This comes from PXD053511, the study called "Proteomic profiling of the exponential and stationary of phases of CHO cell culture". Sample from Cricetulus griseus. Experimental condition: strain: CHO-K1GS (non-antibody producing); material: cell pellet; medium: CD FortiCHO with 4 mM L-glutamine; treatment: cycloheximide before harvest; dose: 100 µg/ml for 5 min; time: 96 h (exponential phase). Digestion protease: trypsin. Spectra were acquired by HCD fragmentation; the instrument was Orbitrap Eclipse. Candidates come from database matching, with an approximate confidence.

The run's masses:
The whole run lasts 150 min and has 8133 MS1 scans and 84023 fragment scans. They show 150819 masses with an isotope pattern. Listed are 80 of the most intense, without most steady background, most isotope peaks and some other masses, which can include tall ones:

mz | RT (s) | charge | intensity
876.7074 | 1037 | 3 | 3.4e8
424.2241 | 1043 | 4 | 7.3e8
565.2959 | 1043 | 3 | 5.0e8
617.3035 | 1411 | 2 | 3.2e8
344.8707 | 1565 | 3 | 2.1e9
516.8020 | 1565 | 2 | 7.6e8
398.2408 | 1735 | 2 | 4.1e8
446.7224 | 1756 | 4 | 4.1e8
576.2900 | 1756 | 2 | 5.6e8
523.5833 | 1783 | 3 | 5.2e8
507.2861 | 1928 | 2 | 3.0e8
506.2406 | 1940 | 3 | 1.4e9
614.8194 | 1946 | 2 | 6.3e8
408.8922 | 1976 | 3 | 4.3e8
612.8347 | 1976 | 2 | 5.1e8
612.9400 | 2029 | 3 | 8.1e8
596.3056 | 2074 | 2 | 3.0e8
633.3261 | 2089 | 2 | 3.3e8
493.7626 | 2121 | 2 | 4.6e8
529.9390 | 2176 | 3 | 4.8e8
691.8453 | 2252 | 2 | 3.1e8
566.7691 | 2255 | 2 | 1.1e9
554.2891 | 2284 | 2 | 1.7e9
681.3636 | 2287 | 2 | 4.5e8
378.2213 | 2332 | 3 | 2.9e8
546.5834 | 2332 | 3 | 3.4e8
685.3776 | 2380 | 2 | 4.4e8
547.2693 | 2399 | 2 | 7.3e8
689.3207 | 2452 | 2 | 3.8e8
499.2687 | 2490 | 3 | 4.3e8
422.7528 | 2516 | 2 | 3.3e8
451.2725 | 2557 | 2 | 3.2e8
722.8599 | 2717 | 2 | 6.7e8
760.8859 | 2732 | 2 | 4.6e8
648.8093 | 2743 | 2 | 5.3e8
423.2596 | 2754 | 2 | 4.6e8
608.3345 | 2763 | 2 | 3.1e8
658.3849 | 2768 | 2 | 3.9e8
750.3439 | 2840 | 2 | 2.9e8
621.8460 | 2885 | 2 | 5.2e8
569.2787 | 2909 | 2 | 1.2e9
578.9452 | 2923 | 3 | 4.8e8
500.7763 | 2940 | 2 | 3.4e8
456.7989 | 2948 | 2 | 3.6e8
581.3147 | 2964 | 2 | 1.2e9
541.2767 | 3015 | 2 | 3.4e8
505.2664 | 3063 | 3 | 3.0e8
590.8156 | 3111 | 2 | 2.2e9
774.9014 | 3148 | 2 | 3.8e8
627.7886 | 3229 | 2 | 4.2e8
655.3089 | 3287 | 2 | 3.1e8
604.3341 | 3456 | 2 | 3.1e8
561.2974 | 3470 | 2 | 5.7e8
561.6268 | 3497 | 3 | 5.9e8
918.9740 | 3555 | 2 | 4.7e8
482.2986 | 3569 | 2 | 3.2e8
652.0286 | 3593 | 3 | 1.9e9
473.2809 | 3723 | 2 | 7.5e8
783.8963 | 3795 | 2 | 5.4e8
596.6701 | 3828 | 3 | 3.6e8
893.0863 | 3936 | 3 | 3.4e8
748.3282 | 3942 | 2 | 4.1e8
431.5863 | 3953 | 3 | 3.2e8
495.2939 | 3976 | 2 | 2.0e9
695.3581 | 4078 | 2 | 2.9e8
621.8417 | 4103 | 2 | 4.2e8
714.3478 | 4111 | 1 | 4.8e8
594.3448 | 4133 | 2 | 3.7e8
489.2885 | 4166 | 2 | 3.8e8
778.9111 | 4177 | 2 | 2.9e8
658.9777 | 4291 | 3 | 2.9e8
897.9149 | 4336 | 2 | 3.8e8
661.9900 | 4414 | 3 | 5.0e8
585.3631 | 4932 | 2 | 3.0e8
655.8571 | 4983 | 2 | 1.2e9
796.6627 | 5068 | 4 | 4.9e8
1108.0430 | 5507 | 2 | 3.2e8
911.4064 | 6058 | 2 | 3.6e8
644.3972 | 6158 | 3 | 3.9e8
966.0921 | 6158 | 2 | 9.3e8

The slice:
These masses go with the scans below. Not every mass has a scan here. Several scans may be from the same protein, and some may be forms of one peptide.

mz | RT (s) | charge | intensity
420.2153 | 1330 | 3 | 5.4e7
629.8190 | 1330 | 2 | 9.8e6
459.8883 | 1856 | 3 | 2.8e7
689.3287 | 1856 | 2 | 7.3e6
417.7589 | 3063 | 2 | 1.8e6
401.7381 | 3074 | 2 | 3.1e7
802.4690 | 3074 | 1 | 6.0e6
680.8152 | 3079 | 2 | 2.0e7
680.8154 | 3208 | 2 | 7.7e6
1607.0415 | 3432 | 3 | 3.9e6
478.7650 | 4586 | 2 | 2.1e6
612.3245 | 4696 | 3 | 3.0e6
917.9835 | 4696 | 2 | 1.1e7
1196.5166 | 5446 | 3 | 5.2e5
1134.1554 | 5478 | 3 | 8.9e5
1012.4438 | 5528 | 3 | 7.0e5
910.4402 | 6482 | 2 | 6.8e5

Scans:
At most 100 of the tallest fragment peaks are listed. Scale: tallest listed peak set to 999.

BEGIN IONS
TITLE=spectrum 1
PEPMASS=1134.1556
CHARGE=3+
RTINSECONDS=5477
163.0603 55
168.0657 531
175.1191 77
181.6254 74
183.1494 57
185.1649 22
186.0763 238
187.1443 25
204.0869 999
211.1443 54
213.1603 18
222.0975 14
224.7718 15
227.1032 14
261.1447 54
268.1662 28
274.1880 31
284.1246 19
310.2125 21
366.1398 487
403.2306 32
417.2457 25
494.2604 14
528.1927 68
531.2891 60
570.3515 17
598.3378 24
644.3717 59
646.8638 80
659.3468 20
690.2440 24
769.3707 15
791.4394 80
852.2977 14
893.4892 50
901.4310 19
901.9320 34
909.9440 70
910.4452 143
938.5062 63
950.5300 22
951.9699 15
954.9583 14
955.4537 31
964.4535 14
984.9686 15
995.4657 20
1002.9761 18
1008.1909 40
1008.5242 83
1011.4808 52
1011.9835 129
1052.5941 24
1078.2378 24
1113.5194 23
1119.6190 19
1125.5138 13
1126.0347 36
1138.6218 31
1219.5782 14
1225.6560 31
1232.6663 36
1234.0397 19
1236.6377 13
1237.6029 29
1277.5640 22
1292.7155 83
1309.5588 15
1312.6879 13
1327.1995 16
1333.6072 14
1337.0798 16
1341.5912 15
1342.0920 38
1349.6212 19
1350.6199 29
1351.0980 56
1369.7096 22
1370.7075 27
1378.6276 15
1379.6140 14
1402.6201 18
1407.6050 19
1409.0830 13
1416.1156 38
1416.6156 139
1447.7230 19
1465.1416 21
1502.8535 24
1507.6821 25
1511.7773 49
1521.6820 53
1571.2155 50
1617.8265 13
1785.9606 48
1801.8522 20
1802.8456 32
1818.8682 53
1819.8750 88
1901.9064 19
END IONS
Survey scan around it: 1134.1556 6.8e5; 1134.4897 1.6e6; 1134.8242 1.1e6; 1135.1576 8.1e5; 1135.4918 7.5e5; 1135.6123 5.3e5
Putative peptide: FGMN[Glycan:HexNAc3Hex6]GSSSLFFLQEVR
Estimated probability: 90%
Fragment ions: 175.1191 [y1]; 274.1880 [y2]; 403.2306 [y3]; 531.2891 [y4]; 644.3717 [y5]; 791.4394 [y6]; 938.5062 [y7]; 1138.6218 [y9]; 1225.6560 [y10]; 1312.6879 [y11]; 1369.7096 [y12]; 168.0657 [HexNAc-2H2O]; 186.0763 [HexNAc-H2O]; 204.0869 [HexNAc]; 366.1398 [HexHexNAc]; 528.1927 [Hex2HexNAc]; 909.9440 [Y0^2+]; 1011.4808 [Y1^2+]; 1818.8682 [Y0]; 910.4452 [Y0^2+ iso1]; 1370.7075 [y12 iso1]; 1819.8750 [Y0 iso1]

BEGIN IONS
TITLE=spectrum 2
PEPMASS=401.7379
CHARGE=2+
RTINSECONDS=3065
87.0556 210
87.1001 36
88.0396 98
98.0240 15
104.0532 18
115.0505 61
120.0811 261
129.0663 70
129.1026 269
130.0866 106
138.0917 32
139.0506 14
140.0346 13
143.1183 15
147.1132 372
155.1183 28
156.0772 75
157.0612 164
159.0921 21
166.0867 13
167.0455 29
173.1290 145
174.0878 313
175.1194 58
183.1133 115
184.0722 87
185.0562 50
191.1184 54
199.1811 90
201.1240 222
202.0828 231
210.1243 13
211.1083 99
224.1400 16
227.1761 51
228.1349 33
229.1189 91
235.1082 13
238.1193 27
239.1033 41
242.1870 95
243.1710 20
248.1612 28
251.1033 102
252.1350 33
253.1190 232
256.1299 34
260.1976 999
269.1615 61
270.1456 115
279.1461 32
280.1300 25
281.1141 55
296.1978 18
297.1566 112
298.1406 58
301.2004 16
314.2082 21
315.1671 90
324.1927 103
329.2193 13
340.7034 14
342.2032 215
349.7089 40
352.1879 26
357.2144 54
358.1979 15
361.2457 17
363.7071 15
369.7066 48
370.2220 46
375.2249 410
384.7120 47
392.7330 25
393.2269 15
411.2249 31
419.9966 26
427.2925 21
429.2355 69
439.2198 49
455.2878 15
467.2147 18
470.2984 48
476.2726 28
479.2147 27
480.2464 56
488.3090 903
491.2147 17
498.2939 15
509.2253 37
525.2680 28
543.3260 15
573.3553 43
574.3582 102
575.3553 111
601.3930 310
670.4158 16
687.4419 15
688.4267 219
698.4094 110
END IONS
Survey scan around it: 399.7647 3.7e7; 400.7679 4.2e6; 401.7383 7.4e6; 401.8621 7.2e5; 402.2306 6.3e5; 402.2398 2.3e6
Putative peptide: NSILDLK
Estimated probability: 99%
Fragment ions: 147.1132 [y1]; 260.1976 [y2]; 375.2249 [y3]; 488.3090 [y4]; 601.3930 [y5]; 301.2004 [y5^2+]; 688.4267 [y6]; 202.0828 [b2]; 315.1671 [b3]; 129.1026 [y1-H2O]; 130.0866 [y1-NH3]; 242.1870 [y2-H2O]; 243.1710 [y2-NH3]; 357.2144 [y3-H2O]; 358.1979 [y3-NH3]; 470.2984 [y4-H2O]; 670.4158 [y6-H2O]; 184.0722 [b2-H2O]; 185.0562 [b2-NH3]; 297.1566 [b3-H2O]; 298.1406 [b3-NH3]; 411.2249 [b4-NH3]; 525.2680 [b5-H2O]; 87.0556 [a1]; 174.0878 [a2]; 392.7330 [prec-H2O^2+]; 393.2269 [prec-NH3^2+]; 173.1290 [internal-SI-CO]; 183.1133 [internal-SI-H2O]; 199.1811 [internal-IL-CO]; 201.1240 [internal-SI]; 227.1761 [internal-IL]; 229.1189 [internal-LD]; 296.1978 [internal-SIL-H2O]; 314.2082 [internal-SIL]; 342.2032 [internal-ILD]; 429.2355 [internal-SILD]; 455.2878 [internal-ILDL]; 88.0396 [D immonium]

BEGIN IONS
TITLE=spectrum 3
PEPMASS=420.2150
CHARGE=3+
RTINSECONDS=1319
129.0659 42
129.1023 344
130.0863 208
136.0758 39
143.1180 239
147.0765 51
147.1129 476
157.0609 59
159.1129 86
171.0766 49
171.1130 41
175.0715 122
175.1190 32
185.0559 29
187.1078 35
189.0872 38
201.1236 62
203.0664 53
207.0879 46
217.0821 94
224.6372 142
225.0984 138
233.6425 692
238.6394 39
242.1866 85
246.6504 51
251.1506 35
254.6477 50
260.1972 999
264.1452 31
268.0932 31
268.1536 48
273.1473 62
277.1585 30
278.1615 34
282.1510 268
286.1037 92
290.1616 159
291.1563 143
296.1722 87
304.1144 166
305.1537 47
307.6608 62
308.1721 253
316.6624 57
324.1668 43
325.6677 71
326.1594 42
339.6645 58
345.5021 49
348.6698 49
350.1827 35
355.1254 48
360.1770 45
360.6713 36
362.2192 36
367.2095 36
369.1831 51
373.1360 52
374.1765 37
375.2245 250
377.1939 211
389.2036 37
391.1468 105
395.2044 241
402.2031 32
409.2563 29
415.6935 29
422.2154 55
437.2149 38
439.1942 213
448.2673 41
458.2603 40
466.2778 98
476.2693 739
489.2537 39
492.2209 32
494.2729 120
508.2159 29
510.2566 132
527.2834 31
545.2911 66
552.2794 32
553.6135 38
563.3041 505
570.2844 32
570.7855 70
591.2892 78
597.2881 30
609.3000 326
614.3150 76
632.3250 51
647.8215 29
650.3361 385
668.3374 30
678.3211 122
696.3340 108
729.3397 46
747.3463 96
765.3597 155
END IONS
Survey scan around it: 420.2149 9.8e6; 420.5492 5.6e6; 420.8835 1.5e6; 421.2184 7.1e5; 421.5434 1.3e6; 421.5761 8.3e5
Putative peptide: GIHSVDSSTDIK
Estimated probability: 99%
Fragment ions: 147.1129 [y1]; 260.1972 [y2]; 375.2245 [y3]; 476.2693 [y4]; 238.6394 [y4^2+]; 563.3041 [y5]; 650.3361 [y6]; 325.6677 [y6^2+]; 765.3597 [y7]; 171.1130 [b2]; 308.1721 [b3]; 395.2044 [b4]; 494.2729 [b5]; 609.3000 [b6]; 305.1537 [b6^2+]; 696.3340 [b7]; 348.6698 [b7^2+]; 129.1023 [y1-H2O]; 130.0863 [y1-NH3]; 242.1866 [y2-H2O]; 458.2603 [y4-H2O]; 545.2911 [y5-H2O]; 273.1473 [y5-H2O^2+]; 632.3250 [y6-H2O]; 747.3463 [y7-H2O]; 374.1765 [y7-H2O^2+]; 290.1616 [b3-H2O]; 377.1939 [b4-H2O]; 591.2892 [b6-H2O]; 678.3211 [b7-H2O]; 339.6645 [b7-H2O^2+]; 143.1180 [a2]; 367.2095 [a4]; 466.2778 [a5]; 668.3374 [a7]; 147.0765 [internal-SS-CO]; 157.0609 [internal-SS-H2O]; 159.1129 [internal-SV-CO]; 171.0766 [internal-ST-H2O]; 175.0715 [internal-SS]; 185.0559 [internal-DS-H2O]; 187.1078 [internal-SV]; 189.0872 [internal-ST]; 203.0664 [internal-DS]; 207.0879 [internal-HS-H2O]; 217.0821 [internal-TD]; 225.0984 [internal-HS]; 251.1506 [internal-IH]; 286.1037 [internal-STD-H2O]; 304.1144 [internal-STD]; 324.1668 [internal-HSV]; 391.1468 [internal-DSST]; 439.1942 [internal-HSVD]

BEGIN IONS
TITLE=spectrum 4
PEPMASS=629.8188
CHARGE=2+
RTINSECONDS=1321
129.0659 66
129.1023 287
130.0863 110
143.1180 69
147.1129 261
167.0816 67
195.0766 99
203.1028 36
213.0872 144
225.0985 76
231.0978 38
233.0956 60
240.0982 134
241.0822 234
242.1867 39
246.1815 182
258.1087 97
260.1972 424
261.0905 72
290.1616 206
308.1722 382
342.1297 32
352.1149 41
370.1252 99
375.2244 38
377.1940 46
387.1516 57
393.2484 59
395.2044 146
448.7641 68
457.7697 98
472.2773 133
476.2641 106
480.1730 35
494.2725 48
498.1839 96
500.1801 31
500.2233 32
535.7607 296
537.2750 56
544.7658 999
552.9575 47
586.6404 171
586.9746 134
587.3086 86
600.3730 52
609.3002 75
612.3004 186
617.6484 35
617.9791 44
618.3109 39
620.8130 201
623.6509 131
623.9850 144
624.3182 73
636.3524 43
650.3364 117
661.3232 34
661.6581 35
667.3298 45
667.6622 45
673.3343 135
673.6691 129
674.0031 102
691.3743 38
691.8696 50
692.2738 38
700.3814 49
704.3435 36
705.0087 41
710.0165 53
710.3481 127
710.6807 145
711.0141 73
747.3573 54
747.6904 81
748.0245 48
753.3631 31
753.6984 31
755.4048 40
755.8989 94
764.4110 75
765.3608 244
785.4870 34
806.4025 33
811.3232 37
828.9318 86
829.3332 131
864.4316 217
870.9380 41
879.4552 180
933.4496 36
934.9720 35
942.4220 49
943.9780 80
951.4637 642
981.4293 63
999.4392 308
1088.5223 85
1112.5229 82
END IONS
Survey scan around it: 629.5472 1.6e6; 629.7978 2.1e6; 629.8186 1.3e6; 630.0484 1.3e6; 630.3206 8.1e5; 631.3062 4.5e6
Same neutral mass as scan 3, in a different charge state and at about the same time. Shared peaks include that scan's b4, b5, b6, y1, y2, y3, y6 and y7.
Putative peptide: GIHSVDSSTDIK
Estimated probability: 99%
Fragment ions: 147.1129 [y1]; 260.1972 [y2]; 375.2244 [y3]; 650.3364 [y6]; 765.3608 [y7]; 864.4316 [y8]; 951.4637 [y9]; 1088.5223 [y10]; 544.7658 [y10^2+]; 308.1722 [b3]; 395.2044 [b4]; 494.2725 [b5]; 609.3002 [b6]; 999.4392 [b10]; 500.2233 [b10^2+]; 1112.5229 [b11]; 129.1023 [y1-H2O]; 130.0863 [y1-NH3]; 242.1867 [y2-H2O]; 747.3573 [y7-H2O]; 933.4496 [y9-H2O]; 535.7607 [y10-H2O^2+]; 290.1616 [b3-H2O]; 377.1940 [b4-H2O]; 981.4293 [b10-H2O]; 143.1180 [a2]; 620.8130 [prec-H2O^2+]; 225.0985 [internal-HS]

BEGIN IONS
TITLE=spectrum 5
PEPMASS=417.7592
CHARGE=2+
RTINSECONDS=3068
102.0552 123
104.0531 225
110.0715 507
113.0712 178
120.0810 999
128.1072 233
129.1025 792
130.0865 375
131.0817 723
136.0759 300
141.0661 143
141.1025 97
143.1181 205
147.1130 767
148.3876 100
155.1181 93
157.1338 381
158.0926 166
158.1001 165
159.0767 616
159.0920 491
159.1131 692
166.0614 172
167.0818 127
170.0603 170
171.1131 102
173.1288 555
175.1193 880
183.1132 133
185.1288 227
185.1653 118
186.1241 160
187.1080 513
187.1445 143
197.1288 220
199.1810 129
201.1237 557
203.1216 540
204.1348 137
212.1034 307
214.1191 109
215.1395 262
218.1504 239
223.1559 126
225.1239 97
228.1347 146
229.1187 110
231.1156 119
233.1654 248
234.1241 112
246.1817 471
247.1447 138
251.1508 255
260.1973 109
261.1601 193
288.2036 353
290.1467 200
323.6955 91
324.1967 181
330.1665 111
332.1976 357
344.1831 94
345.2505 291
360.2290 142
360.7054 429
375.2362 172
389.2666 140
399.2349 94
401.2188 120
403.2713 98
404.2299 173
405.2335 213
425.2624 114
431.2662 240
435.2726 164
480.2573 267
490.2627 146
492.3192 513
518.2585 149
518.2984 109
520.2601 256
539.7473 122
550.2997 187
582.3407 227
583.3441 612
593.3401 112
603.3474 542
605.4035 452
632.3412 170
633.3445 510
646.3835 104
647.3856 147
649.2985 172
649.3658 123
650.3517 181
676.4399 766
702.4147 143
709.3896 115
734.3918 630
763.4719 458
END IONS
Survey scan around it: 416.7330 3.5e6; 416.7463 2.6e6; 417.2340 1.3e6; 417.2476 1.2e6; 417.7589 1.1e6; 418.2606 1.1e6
Putative peptide: ASALFVVK
Estimated probability: 99%
Fragment ions: 147.1130 [y1]; 246.1817 [y2]; 345.2505 [y3]; 492.3192 [y4]; 605.4035 [y5]; 676.4399 [y6]; 763.4719 [y7]; 159.0767 [b2]; 490.2627 [b5]; 129.1025 [y1-H2O]; 130.0865 [y1-NH3]; 141.0661 [b2-H2O]; 212.1034 [b3-H2O]; 131.0817 [a2]; 332.1976 [internal-ALF]; 360.2290 [internal-LFV]; 431.2662 [internal-ALFV]; 120.0810 [F immonium]

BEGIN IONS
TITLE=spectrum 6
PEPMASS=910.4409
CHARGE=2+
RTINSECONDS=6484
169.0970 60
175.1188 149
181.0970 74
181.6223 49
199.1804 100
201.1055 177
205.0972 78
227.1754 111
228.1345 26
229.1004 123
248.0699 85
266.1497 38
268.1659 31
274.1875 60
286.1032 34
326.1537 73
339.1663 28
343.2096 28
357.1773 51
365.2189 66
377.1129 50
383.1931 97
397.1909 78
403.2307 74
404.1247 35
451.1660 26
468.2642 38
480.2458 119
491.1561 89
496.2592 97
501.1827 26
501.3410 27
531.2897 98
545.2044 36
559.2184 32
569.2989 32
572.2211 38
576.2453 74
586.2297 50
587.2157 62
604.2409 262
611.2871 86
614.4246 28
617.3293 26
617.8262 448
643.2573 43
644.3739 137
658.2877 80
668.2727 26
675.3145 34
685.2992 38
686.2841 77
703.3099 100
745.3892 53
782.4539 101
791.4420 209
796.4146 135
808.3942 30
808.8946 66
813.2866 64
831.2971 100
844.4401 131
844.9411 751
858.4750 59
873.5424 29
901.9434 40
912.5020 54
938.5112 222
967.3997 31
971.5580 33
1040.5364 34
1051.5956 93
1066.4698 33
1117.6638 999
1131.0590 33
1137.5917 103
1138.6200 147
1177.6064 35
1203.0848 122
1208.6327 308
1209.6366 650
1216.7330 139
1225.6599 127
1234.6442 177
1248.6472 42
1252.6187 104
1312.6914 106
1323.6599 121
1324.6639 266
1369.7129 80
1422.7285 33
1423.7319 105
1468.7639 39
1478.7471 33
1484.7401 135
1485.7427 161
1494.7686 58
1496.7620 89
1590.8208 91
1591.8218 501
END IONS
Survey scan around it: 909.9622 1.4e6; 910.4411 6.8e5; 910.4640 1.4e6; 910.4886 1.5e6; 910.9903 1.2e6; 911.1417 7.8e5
Putative peptide: FGMN[Deamidated]GSSSLFFLQEVR
Estimated probability: 99%
Fragment ions: 175.1188 [y1]; 274.1875 [y2]; 403.2307 [y3]; 531.2897 [y4]; 644.3739 [y5]; 791.4420 [y6]; 938.5112 [y7]; 1051.5956 [y8]; 1138.6200 [y9]; 1225.6599 [y10]; 1312.6914 [y11]; 1369.7129 [y12]; 1484.7401 [y13]; 808.3942 [y14^2+]; 205.0972 [b2]; 451.1660 [b4]; 1208.6327 [y10-NH3]; 491.1561 [b5-NH3]; 1485.7427 [y13 iso1]

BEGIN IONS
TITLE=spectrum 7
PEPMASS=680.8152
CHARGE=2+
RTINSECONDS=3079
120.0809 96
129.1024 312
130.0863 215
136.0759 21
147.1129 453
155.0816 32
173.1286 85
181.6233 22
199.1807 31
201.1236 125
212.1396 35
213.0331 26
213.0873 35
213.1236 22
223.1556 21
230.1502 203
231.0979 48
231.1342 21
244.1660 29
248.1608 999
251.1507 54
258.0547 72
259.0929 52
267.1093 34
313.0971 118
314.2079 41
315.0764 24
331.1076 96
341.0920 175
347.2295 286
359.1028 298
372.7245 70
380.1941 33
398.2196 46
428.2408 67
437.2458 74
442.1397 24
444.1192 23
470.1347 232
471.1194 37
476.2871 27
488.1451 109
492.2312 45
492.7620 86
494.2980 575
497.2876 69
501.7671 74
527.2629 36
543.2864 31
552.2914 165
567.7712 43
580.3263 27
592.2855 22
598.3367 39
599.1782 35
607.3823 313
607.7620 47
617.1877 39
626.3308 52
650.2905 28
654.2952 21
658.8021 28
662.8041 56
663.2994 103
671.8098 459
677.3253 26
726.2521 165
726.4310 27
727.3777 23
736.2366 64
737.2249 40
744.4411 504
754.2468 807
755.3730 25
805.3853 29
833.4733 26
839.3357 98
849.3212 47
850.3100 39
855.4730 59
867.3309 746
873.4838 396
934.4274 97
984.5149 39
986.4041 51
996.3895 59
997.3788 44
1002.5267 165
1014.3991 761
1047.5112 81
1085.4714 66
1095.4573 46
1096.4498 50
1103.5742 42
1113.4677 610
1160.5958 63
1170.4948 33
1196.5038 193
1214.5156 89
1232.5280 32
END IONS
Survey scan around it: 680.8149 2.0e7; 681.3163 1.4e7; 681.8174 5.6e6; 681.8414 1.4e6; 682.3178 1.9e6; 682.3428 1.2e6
Putative peptide: C[Carbamidomethyl]N[Ammonia-loss]TEEHIFVTK
Estimated probability: 90%
Fragment ions: 147.1129 [y1]; 248.1608 [y2]; 347.2295 [y3]; 494.2980 [y4]; 607.3823 [y5]; 744.4411 [y6]; 372.7245 [y6^2+]; 873.4838 [y7]; 437.2458 [y7^2+]; 1002.5267 [y8]; 501.7671 [y8^2+]; 1103.5742 [y9]; 552.2914 [y9^2+]; 258.0547 [b2]; 359.1028 [b3]; 488.1451 [b4]; 617.1877 [b5]; 754.2468 [b6]; 867.3309 [b7]; 1014.3991 [b8]; 1113.4677 [b9]; 1214.5156 [b10]; 607.7620 [b10^2+]; 129.1024 [y1-H2O]; 130.0863 [y1-NH3]; 230.1502 [y2-H2O]; 231.1342 [y2-NH3]; 476.2871 [y4-H2O]; 726.4310 [y6-H2O]; 855.4730 [y7-H2O]; 428.2408 [y7-H2O^2+]; 984.5149 [y8-H2O]; 492.7620 [y8-H2O^2+]; 543.2864 [y9-H2O^2+]; 592.2855 [y10-NH3^2+]; 341.0920 [b3-H2O]; 470.1347 [b4-H2O]; 471.1194 [b4-NH3]; 599.1782 [b5-H2O]; 736.2366 [b6-H2O]; 737.2249 [b6-NH3]; 849.3212 [b7-H2O]; 850.3100 [b7-NH3]; 996.3895 [b8-H2O]; 997.3788 [b8-NH3]; 1095.4573 [b9-H2O]; 1096.4498 [b9-NH3]; 1196.5038 [b10-H2O]; 331.1076 [a3]; 726.2521 [a6]; 839.3357 [a7]; 986.4041 [a8]; 1085.4714 [a9]; 671.8098 [prec-H2O^2+]; 173.1286 [internal-VT-CO]; 201.1236 [internal-VT]; 213.0873 [internal-TE-H2O]; 223.1556 [internal-HI-CO]; 231.0979 [internal-TE]; 251.1507 [internal-HI]; 259.0929 [internal-EE]; 267.1093 [internal-EH]; 380.1941 [internal-EHI]; 398.2196 [internal-HIF]; 497.2876 [internal-HIFV]; 527.2629 [internal-EHIF]; 120.0809 [F immonium]

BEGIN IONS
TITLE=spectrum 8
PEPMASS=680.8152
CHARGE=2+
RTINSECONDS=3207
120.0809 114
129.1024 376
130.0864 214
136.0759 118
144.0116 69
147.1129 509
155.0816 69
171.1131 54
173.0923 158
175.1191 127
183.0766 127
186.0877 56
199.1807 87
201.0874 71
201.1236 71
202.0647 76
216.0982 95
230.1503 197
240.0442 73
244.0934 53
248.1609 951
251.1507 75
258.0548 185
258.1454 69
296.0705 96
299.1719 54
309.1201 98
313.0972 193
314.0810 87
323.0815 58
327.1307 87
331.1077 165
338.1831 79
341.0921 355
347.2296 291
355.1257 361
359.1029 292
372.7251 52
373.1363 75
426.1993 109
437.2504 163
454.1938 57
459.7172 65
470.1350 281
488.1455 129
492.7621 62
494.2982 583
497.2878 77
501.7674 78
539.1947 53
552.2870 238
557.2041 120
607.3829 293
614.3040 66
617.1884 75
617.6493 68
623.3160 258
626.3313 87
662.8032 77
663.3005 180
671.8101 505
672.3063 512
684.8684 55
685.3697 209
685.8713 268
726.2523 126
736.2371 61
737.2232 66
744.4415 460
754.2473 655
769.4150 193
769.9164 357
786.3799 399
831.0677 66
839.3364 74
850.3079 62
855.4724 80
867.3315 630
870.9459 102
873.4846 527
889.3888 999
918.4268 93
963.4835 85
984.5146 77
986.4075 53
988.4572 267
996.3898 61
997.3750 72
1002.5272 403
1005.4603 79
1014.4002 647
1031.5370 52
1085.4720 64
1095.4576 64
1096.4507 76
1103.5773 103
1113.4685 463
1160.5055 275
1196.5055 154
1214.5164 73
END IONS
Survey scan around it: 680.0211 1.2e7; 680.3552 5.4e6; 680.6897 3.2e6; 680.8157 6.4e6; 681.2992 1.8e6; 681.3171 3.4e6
Same precursor as scan 7, but 2 min later. A modification may sit on another residue here, which would move the fragments between the two sites. The peaks in common include that scan's y6, y6^2+, y7, y7^2+, y8, y8^2+, y9 and y9^2+.
Putative peptide: C[Pyro-carbamidomethyl]NTEEHIFVTK
Estimated probability: 75%
Fragment ions: 147.1129 [y1]; 248.1609 [y2]; 347.2296 [y3]; 494.2982 [y4]; 607.3829 [y5]; 744.4415 [y6]; 372.7251 [y6^2+]; 873.4846 [y7]; 437.2504 [y7^2+]; 1002.5272 [y8]; 501.7674 [y8^2+]; 1103.5773 [y9]; 552.2870 [y9^2+]; 258.0548 [b2]; 359.1029 [b3]; 488.1455 [b4]; 617.1884 [b5]; 754.2473 [b6]; 867.3315 [b7]; 1014.4002 [b8]; 1113.4685 [b9]; 1214.5164 [b10]; 129.1024 [y1-H2O]; 130.0864 [y1-NH3]; 230.1503 [y2-H2O]; 855.4724 [y7-H2O]; 984.5146 [y8-H2O]; 492.7621 [y8-H2O^2+]; 240.0442 [b2-H2O]; 341.0921 [b3-H2O]; 470.1350 [b4-H2O]; 736.2371 [b6-H2O]; 737.2232 [b6-NH3]; 850.3079 [b7-NH3]; 996.3898 [b8-H2O]; 997.3750 [b8-NH3]; 1095.4576 [b9-H2O]; 1096.4507 [b9-NH3]; 1196.5055 [b10-H2O]; 331.1077 [a3]; 726.2523 [a6]; 839.3364 [a7]; 986.4075 [a8]; 1085.4720 [a9]; 671.8101 [prec-H2O^2+]; 672.3063 [prec-NH3^2+]; 201.1236 [internal-VT]; 216.0982 [internal-NT]; 251.1507 [internal-HI]; 497.2878 [internal-HIFV]; 120.0809 [F immonium]

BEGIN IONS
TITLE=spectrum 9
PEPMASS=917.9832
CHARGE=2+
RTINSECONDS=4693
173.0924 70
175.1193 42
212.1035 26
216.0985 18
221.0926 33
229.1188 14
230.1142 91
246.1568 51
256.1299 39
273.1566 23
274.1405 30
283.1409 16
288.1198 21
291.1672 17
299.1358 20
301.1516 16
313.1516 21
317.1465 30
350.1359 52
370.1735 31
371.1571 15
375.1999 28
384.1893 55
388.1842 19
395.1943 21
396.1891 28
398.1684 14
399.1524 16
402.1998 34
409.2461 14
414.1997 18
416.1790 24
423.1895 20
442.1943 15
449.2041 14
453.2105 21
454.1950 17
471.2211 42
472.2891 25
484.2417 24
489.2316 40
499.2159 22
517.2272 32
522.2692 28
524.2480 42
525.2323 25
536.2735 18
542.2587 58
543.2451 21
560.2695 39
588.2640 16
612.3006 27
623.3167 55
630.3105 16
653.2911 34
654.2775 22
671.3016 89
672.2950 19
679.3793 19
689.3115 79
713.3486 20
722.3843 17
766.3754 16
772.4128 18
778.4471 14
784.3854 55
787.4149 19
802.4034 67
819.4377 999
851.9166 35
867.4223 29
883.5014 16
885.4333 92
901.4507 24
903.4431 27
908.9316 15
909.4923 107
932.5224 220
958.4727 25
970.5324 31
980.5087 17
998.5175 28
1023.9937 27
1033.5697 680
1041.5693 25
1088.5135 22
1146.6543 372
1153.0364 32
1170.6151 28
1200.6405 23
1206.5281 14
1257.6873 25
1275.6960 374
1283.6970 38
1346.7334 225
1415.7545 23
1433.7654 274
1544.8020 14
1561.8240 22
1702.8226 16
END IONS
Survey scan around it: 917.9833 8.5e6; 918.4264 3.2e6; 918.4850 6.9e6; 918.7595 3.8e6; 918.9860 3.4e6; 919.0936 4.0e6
Putative peptide: TATQSAEITIPVTFEAR
Estimated probability: 99%
Fragment ions: 175.1193 [y1]; 246.1568 [y2]; 375.1999 [y3]; 522.2692 [y4]; 623.3167 [y5]; 722.3843 [y6]; 819.4377 [y7]; 932.5224 [y8]; 1033.5697 [y9]; 1146.6543 [y10]; 1275.6960 [y11]; 1346.7334 [y12]; 1433.7654 [y13]; 1561.8240 [y14]; 173.0924 [b2]; 274.1405 [b3]; 402.1998 [b4]; 489.2316 [b5]; 560.2695 [b6]; 689.3115 [b7]; 802.4034 [b8]; 903.4431 [b9]; 1257.6873 [y11-H2O]; 1415.7545 [y13-H2O]; 1544.8020 [y14-NH3]; 772.4128 [y14-H2O^2+]; 256.1299 [b3-H2O]; 384.1893 [b4-H2O]; 471.2211 [b5-H2O]; 542.2587 [b6-H2O]; 543.2451 [b6-NH3]; 671.3016 [b7-H2O]; 784.3854 [b8-H2O]; 885.4333 [b9-H2O]; 998.5175 [b10-H2O]; 212.1035 [internal-TQ-H2O]; 216.0985 [internal-QS]; 230.1142 [internal-TQ]; 283.1409 [internal-ATQ-H2O]; 288.1198 [internal-SAE]; 299.1358 [internal-TQS-H2O]; 301.1516 [internal-ATQ]; 317.1465 [internal-TQS]; 388.1842 [internal-ATQS]; 416.1790 [internal-QSAE]; 449.2041 [internal-TFEA]

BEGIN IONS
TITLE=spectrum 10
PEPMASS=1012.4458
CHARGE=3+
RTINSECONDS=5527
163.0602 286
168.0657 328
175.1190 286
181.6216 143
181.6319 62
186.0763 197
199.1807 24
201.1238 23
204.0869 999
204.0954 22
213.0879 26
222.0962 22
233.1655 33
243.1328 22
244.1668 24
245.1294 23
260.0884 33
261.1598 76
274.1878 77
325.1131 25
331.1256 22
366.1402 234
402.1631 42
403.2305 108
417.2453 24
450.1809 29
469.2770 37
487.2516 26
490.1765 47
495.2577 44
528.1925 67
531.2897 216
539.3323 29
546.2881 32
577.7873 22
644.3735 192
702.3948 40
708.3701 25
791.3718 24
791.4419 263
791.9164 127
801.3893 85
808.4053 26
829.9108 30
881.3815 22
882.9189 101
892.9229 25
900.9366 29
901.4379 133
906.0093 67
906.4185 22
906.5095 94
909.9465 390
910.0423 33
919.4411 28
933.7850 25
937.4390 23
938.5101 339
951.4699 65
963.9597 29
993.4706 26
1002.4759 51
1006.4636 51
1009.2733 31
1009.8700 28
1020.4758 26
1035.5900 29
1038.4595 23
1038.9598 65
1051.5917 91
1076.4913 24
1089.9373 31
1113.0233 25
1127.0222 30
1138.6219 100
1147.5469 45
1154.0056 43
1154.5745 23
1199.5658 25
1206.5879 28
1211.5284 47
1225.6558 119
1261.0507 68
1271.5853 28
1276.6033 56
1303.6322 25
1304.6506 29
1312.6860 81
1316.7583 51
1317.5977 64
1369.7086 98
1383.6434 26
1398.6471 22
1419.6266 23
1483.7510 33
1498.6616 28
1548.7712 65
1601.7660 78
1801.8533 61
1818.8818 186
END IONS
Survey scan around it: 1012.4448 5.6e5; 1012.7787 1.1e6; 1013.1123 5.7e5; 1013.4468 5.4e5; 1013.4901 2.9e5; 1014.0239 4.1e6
Putative peptide: FGMN[Glycan:HexNAc2Hex5]GSSSLFFLQEVR
Estimated probability: 90%
Fragment ions: 175.1190 [y1]; 274.1878 [y2]; 403.2305 [y3]; 531.2897 [y4]; 644.3735 [y5]; 791.4419 [y6]; 938.5101 [y7]; 1051.5917 [y8]; 1138.6219 [y9]; 1225.6558 [y10]; 1312.6860 [y11]; 1369.7086 [y12]; 1483.7510 [y13]; 495.2577 [y13^3+]; 450.1809 [b4]; 881.3815 [b9]; 490.1765 [b5-NH3]; 1271.5853 [b12-NH3]; 1398.6471 [b13-H2O]; 168.0657 [HexNAc-2H2O]; 186.0763 [HexNAc-H2O]; 204.0869 [HexNAc]; 366.1402 [HexHexNAc]; 528.1925 [Hex2HexNAc]; 909.9465 [Y0^2+]; 1113.0233 [Y2^2+]; 1818.8818 [Y0]; 201.1238 [internal-SL]; 233.1655 [internal-LF-CO]; 261.1598 [internal-LF]

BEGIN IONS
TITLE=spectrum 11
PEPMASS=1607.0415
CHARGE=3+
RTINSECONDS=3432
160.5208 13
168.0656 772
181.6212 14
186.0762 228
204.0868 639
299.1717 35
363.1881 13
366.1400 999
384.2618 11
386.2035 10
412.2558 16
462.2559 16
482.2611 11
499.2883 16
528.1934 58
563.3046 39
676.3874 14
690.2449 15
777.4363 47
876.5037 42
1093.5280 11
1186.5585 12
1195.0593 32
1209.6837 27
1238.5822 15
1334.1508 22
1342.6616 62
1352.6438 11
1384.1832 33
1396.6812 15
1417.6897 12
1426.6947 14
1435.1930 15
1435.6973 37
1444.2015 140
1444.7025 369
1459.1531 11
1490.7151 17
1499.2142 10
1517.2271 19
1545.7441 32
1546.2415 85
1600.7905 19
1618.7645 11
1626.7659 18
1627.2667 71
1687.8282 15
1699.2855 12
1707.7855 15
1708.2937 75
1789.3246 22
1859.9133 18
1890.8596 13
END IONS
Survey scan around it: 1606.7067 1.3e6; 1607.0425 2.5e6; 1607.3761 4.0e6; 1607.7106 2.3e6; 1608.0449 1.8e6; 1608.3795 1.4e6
Putative peptide: no confident match

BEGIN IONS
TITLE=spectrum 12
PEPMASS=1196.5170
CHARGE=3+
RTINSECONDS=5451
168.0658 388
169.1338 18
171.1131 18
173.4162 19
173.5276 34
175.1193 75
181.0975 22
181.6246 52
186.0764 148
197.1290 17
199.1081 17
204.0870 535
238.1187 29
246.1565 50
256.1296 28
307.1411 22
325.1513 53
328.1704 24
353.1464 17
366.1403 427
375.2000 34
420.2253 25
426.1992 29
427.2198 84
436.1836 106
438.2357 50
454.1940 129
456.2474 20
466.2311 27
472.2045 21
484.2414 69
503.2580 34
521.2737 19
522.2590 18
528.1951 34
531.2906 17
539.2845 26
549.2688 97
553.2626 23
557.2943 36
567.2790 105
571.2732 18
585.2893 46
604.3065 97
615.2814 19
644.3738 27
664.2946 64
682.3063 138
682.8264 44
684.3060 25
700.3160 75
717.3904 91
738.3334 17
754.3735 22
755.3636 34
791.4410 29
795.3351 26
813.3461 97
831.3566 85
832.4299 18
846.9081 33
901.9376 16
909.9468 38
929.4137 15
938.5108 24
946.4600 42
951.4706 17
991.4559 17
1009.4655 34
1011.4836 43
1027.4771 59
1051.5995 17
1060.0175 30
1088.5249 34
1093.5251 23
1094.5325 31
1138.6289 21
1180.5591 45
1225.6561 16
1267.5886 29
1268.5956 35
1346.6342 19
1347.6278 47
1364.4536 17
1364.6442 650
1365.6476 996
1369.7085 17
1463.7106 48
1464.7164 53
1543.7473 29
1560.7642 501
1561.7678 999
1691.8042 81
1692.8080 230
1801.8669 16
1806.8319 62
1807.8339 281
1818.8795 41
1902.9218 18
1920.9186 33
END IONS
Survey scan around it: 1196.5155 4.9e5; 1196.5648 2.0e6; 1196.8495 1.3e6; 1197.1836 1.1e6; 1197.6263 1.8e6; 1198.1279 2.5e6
Putative peptide: FGMN[Glycan:HexNAc4Hex5Fuc1]GSSSLFFLQEVR
Estimated probability: 90%
Fragment ions: 175.1193 [y1]; 531.2906 [y4]; 644.3738 [y5]; 791.4410 [y6]; 938.5108 [y7]; 1051.5995 [y8]; 1138.6289 [y9]; 1225.6561 [y10]; 1369.7085 [y12]; 168.0658 [HexNAc-2H2O]; 186.0764 [HexNAc-H2O]; 204.0870 [HexNAc]; 366.1403 [HexHexNAc]; 528.1951 [Hex2HexNAc]; 909.9468 [Y0^2+]; 1011.4836 [Y1^2+]; 1818.8795 [Y0]

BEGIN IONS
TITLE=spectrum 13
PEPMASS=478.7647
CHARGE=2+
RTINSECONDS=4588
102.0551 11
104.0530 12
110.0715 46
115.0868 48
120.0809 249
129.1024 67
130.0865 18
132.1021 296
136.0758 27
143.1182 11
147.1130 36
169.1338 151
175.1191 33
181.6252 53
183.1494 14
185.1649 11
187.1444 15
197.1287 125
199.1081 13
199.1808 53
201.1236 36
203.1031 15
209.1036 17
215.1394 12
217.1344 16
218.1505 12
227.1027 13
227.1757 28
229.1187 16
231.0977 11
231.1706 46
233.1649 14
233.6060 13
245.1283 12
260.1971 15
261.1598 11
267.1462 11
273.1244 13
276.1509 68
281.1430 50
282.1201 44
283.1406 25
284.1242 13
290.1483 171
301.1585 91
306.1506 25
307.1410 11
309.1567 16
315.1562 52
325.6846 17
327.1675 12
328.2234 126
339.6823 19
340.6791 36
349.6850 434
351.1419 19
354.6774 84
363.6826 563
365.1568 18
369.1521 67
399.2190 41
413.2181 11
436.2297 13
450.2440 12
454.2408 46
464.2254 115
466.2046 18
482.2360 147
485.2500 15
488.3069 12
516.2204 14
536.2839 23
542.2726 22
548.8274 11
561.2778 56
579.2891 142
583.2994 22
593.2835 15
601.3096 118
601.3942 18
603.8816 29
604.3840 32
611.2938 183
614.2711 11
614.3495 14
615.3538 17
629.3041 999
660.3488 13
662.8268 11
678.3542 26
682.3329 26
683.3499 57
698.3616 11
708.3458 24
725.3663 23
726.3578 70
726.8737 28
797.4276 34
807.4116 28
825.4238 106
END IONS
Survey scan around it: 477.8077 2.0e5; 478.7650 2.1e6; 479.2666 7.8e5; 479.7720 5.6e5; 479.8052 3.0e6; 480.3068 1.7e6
Putative peptide: LLTSFYGR
Estimated probability: 75%
Fragment ions: 175.1191 [y1]; 542.2726 [y4]; 629.3041 [y5]; 315.1562 [y5^2+]; 227.1757 [b2]; 328.2234 [b3]; 611.2938 [y5-H2O]; 306.1506 [y5-H2O^2+]; 825.4238 [y7-H2O]; 413.2181 [y7-H2O^2+]; 199.1808 [a2]; 120.0809 [F immonium]; 136.0758 [Y immonium]

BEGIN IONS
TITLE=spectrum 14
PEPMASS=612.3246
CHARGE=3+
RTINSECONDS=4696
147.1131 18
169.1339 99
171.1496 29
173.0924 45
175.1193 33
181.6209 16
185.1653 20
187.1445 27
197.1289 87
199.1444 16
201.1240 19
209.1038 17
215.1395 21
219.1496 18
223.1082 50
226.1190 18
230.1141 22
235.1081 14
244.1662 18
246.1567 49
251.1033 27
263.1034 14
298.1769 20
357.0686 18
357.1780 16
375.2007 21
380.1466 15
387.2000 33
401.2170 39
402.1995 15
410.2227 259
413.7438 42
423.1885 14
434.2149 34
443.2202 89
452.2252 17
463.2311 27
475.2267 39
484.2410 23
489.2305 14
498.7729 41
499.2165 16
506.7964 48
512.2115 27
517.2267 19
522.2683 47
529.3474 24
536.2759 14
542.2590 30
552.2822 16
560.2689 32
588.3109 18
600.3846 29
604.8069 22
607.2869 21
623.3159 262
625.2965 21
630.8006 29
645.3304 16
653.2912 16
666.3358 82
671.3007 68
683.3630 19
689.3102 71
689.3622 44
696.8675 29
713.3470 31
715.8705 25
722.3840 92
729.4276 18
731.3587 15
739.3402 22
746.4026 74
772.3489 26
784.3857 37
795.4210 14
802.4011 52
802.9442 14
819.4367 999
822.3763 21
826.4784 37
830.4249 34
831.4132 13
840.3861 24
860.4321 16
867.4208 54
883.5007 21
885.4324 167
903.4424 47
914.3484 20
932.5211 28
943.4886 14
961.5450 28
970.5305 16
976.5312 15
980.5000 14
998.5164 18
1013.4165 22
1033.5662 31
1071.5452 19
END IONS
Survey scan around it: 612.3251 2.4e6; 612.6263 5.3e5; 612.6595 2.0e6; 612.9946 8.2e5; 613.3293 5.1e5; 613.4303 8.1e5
The same neutral mass as scan 9, in a different charge state and at about the same time. Recurring here: that scan's y2, y3, y4, y5, y6, y7, y8 and y9.
Putative peptide: TATQSAEITIPVTFEAR
Estimated probability: 99%
Fragment ions: 175.1193 [y1]; 246.1567 [y2]; 375.2007 [y3]; 522.2683 [y4]; 623.3159 [y5]; 722.3840 [y6]; 819.4367 [y7]; 410.2227 [y7^2+]; 932.5211 [y8]; 1033.5662 [y9]; 173.0924 [b2]; 402.1995 [b4]; 489.2305 [b5]; 560.2689 [b6]; 689.3102 [b7]; 802.4011 [b8]; 903.4424 [b9]; 401.2170 [y7-H2O^2+]; 542.2590 [b6-H2O]; 671.3007 [b7-H2O]; 784.3857 [b8-H2O]; 885.4324 [b9-H2O]; 998.5164 [b10-H2O]; 169.1339 [internal-PV-CO]; 187.1445 [internal-IT-CO]; 197.1289 [internal-PV]; 201.1240 [internal-VT]; 215.1395 [internal-IT]; 230.1141 [internal-TQ]; 298.1769 [internal-PVT]; 645.3304 [internal-PVTFEA]
Likely also present: AHTDSLNTLVALHQLYQYTQK/4 at m/z 611.82, with 147.1131 [y1]; 209.1038 [b2]; 512.2115 [b5]; 625.2965 [b6]; 739.3402 [b7]; 840.3861 [b8]; 943.4886 [y7]; 1071.5452 [y8]

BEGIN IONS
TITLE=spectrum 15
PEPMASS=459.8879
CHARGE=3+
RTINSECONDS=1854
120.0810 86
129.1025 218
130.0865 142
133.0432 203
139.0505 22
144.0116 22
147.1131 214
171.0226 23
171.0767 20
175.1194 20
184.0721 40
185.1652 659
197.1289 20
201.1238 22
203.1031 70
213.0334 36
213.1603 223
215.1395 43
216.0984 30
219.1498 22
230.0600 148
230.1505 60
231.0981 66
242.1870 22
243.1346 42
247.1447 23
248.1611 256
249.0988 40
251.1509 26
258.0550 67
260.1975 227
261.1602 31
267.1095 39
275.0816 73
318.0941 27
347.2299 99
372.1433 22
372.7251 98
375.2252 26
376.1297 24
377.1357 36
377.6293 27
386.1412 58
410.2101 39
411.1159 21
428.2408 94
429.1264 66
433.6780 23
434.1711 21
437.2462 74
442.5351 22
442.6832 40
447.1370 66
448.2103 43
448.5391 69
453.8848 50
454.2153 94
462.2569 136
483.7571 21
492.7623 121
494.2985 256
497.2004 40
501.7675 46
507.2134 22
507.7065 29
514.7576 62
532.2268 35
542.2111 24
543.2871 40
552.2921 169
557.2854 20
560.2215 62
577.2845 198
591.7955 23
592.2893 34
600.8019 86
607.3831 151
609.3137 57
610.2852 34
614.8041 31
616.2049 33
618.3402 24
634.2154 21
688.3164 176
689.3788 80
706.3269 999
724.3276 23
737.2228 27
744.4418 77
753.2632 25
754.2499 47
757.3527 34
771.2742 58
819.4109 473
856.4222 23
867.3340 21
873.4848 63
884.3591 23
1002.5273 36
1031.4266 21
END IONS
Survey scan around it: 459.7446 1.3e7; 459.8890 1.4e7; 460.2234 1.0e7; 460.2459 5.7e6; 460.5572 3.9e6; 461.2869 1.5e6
Relative to scan 7, this peptide measures about 17.03 Da heavier. Recurring here: scan 7's y5, y6, y6^2+, y7, y7^2+, y8, y8^2+ and y9^2+. Moved by the same mass: that scan's b2 to 275.0816, b3 to 376.1297, b5 to 634.2154, b6 to 771.2742, b7 to 884.3591.
Putative peptide: C[Carbamidomethyl]NTEEHIFVTK
Estimated probability: 99%
Fragment ions: 147.1131 [y1]; 248.1611 [y2]; 347.2299 [y3]; 494.2985 [y4]; 607.3831 [y5]; 744.4418 [y6]; 372.7251 [y6^2+]; 873.4848 [y7]; 437.2462 [y7^2+]; 1002.5273 [y8]; 501.7675 [y8^2+]; 552.2921 [y9^2+]; 609.3137 [y10^2+]; 275.0816 [b2]; 376.1297 [b3]; 634.2154 [b5]; 771.2742 [b6]; 386.1412 [b6^2+]; 884.3591 [b7]; 442.6832 [b7^2+]; 1031.4266 [b8]; 129.1025 [y1-H2O]; 130.0865 [y1-NH3]; 230.1505 [y2-H2O]; 428.2408 [y7-H2O^2+]; 492.7623 [y8-H2O^2+]; 543.2871 [y9-H2O^2+]; 600.8019 [y10-NH3^2+]; 258.0550 [b2-NH3]; 616.2049 [b5-H2O]; 753.2632 [b6-H2O]; 754.2499 [b6-NH3]; 377.1357 [b6-H2O^2+]; 377.6293 [b6-NH3^2+]; 867.3340 [b7-NH3]; 433.6780 [b7-H2O^2+]; 434.1711 [b7-NH3^2+]; 507.2134 [b8-H2O^2+]; 507.7065 [b8-NH3^2+]; 133.0432 [a1]; 453.8848 [prec-H2O^3+]; 454.2153 [prec-NH3^3+]; 497.2004 [internal-TEEH]; 120.0810 [F immonium]
Likely also present: VLEDSDLK/2 at m/z 459.74, with 213.1603 [b2]; 260.1975 [y2]; 375.2252 [y3]; 462.2569 [y4]; 577.2845 [y5]; 706.3269 [y6]; 819.4109 [y7]

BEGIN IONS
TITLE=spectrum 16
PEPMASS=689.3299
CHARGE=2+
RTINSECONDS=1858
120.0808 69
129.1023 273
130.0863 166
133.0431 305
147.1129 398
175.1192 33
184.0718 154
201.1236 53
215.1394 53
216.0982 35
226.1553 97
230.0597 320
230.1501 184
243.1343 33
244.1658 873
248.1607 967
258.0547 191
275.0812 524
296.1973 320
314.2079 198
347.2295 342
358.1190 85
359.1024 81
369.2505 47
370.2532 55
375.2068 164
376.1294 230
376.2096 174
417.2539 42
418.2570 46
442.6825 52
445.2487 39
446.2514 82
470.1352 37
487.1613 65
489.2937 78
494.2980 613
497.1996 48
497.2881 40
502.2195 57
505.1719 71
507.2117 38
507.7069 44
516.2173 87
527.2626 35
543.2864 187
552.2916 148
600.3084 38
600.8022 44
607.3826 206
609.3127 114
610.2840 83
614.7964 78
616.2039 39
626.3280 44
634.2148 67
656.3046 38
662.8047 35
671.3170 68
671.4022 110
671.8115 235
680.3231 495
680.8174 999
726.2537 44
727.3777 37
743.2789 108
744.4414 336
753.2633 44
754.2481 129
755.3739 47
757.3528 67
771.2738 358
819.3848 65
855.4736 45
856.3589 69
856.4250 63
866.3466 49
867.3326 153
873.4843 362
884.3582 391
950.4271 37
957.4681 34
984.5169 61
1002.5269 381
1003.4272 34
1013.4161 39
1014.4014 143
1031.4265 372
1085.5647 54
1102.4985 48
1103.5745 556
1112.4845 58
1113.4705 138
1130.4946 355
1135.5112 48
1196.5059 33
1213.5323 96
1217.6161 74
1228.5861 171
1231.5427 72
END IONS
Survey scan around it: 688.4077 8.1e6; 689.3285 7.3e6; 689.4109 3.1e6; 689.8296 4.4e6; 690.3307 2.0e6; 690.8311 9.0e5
Same neutral mass as scan 15, at another charge and at about the same time. The peaks in common include that scan's y3, y4, y5, y6, y7, y8, y9^2+ and y10^2+.
Putative peptide: C[Carbamidomethyl]NTEEHIFVTK
Estimated probability: 99%
Fragment ions: 147.1129 [y1]; 248.1607 [y2]; 347.2295 [y3]; 494.2980 [y4]; 607.3826 [y5]; 744.4414 [y6]; 873.4843 [y7]; 1002.5269 [y8]; 1103.5745 [y9]; 552.2916 [y9^2+]; 1217.6161 [y10]; 609.3127 [y10^2+]; 275.0812 [b2]; 376.1294 [b3]; 505.1719 [b4]; 634.2148 [b5]; 771.2738 [b6]; 884.3582 [b7]; 442.6825 [b7^2+]; 1031.4265 [b8]; 516.2173 [b8^2+]; 1130.4946 [b9]; 1231.5427 [b10]; 129.1023 [y1-H2O]; 130.0863 [y1-NH3]; 230.1501 [y2-H2O]; 855.4736 [y7-H2O]; 984.5169 [y8-H2O]; 1085.5647 [y9-H2O]; 543.2864 [y9-H2O^2+]; 600.3084 [y10-H2O^2+]; 600.8022 [y10-NH3^2+]; 258.0547 [b2-NH3]; 358.1190 [b3-H2O]; 359.1024 [b3-NH3]; 487.1613 [b4-H2O]; 616.2039 [b5-H2O]; 753.2633 [b6-H2O]; 754.2481 [b6-NH3]; 866.3466 [b7-H2O]; 867.3326 [b7-NH3]; 1013.4161 [b8-H2O]; 1014.4014 [b8-NH3]; 507.2117 [b8-H2O^2+]; 507.7069 [b8-NH3^2+]; 1112.4845 [b9-H2O]; 1113.4705 [b9-NH3]; 1213.5323 [b10-H2O]; 133.0431 [a1]; 743.2789 [a6]; 856.3589 [a7]; 1003.4272 [a8]; 1102.4985 [a9]; 680.3231 [prec-H2O^2+]; 680.8174 [prec-NH3^2+]; 201.1236 [internal-VT]; 216.0982 [internal-NT]; 497.1996 [internal-TEEH]; 497.2881 [internal-HIFV]; 527.2626 [internal-EHIF]; 120.0808 [F immonium]

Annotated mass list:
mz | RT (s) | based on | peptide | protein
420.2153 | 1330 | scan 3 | GIHSVDSSTDIK | LAMP1
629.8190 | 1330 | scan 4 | GIHSVDSSTDIK | LAMP1
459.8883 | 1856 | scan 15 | C[Carbamidomethyl]NTEEHIFVTK | LAMP1
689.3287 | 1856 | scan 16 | C[Carbamidomethyl]NTEEHIFVTK | LAMP1
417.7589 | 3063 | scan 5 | ASALFVVK | LAMP1
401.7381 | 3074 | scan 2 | NSILDLK | LAMP1
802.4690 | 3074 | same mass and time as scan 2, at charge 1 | NSILDLK | LAMP1
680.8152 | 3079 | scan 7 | C[Carbamidomethyl]N[Ammonia-loss]TEEHIFVTK | LAMP1
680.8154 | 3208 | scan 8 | C[Pyro-carbamidomethyl]NTEEHIFVTK (uncertain) | LAMP1, if the peptide is right
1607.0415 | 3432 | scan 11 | unknown | -
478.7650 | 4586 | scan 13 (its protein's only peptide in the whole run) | LLTSFYGR (uncertain) | Rab11 family-interacting protein 5 (G3HYB3), if the peptide is right (rests on one peptide)
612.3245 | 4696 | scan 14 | TATQSAEITIPVTFEAR | Hspb1
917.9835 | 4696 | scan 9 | TATQSAEITIPVTFEAR | Hspb1
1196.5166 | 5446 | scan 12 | FGMN[Glycan:HexNAc4Hex5Fuc1]GSSSLFFLQEVR | LAMP1
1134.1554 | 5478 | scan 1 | FGMN[Glycan:HexNAc3Hex6]GSSSLFFLQEVR | LAMP1
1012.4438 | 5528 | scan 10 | FGMN[Glycan:HexNAc2Hex5]GSSSLFFLQEVR | LAMP1
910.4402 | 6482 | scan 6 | FGMN[Deamidated]GSSSLFFLQEVR | LAMP1

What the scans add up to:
- Scans 1, 2, 3, 4, 5, 6, 7, 10, 12, 15 and 16: 5 peptides of Lysosome-associated membrane glycoprotein 1 (LAMP1, P49129). These scans cover residues 22-29, 130-141, 273-295 and 328-338 of its 407 residues. Scan 8 may belong here too.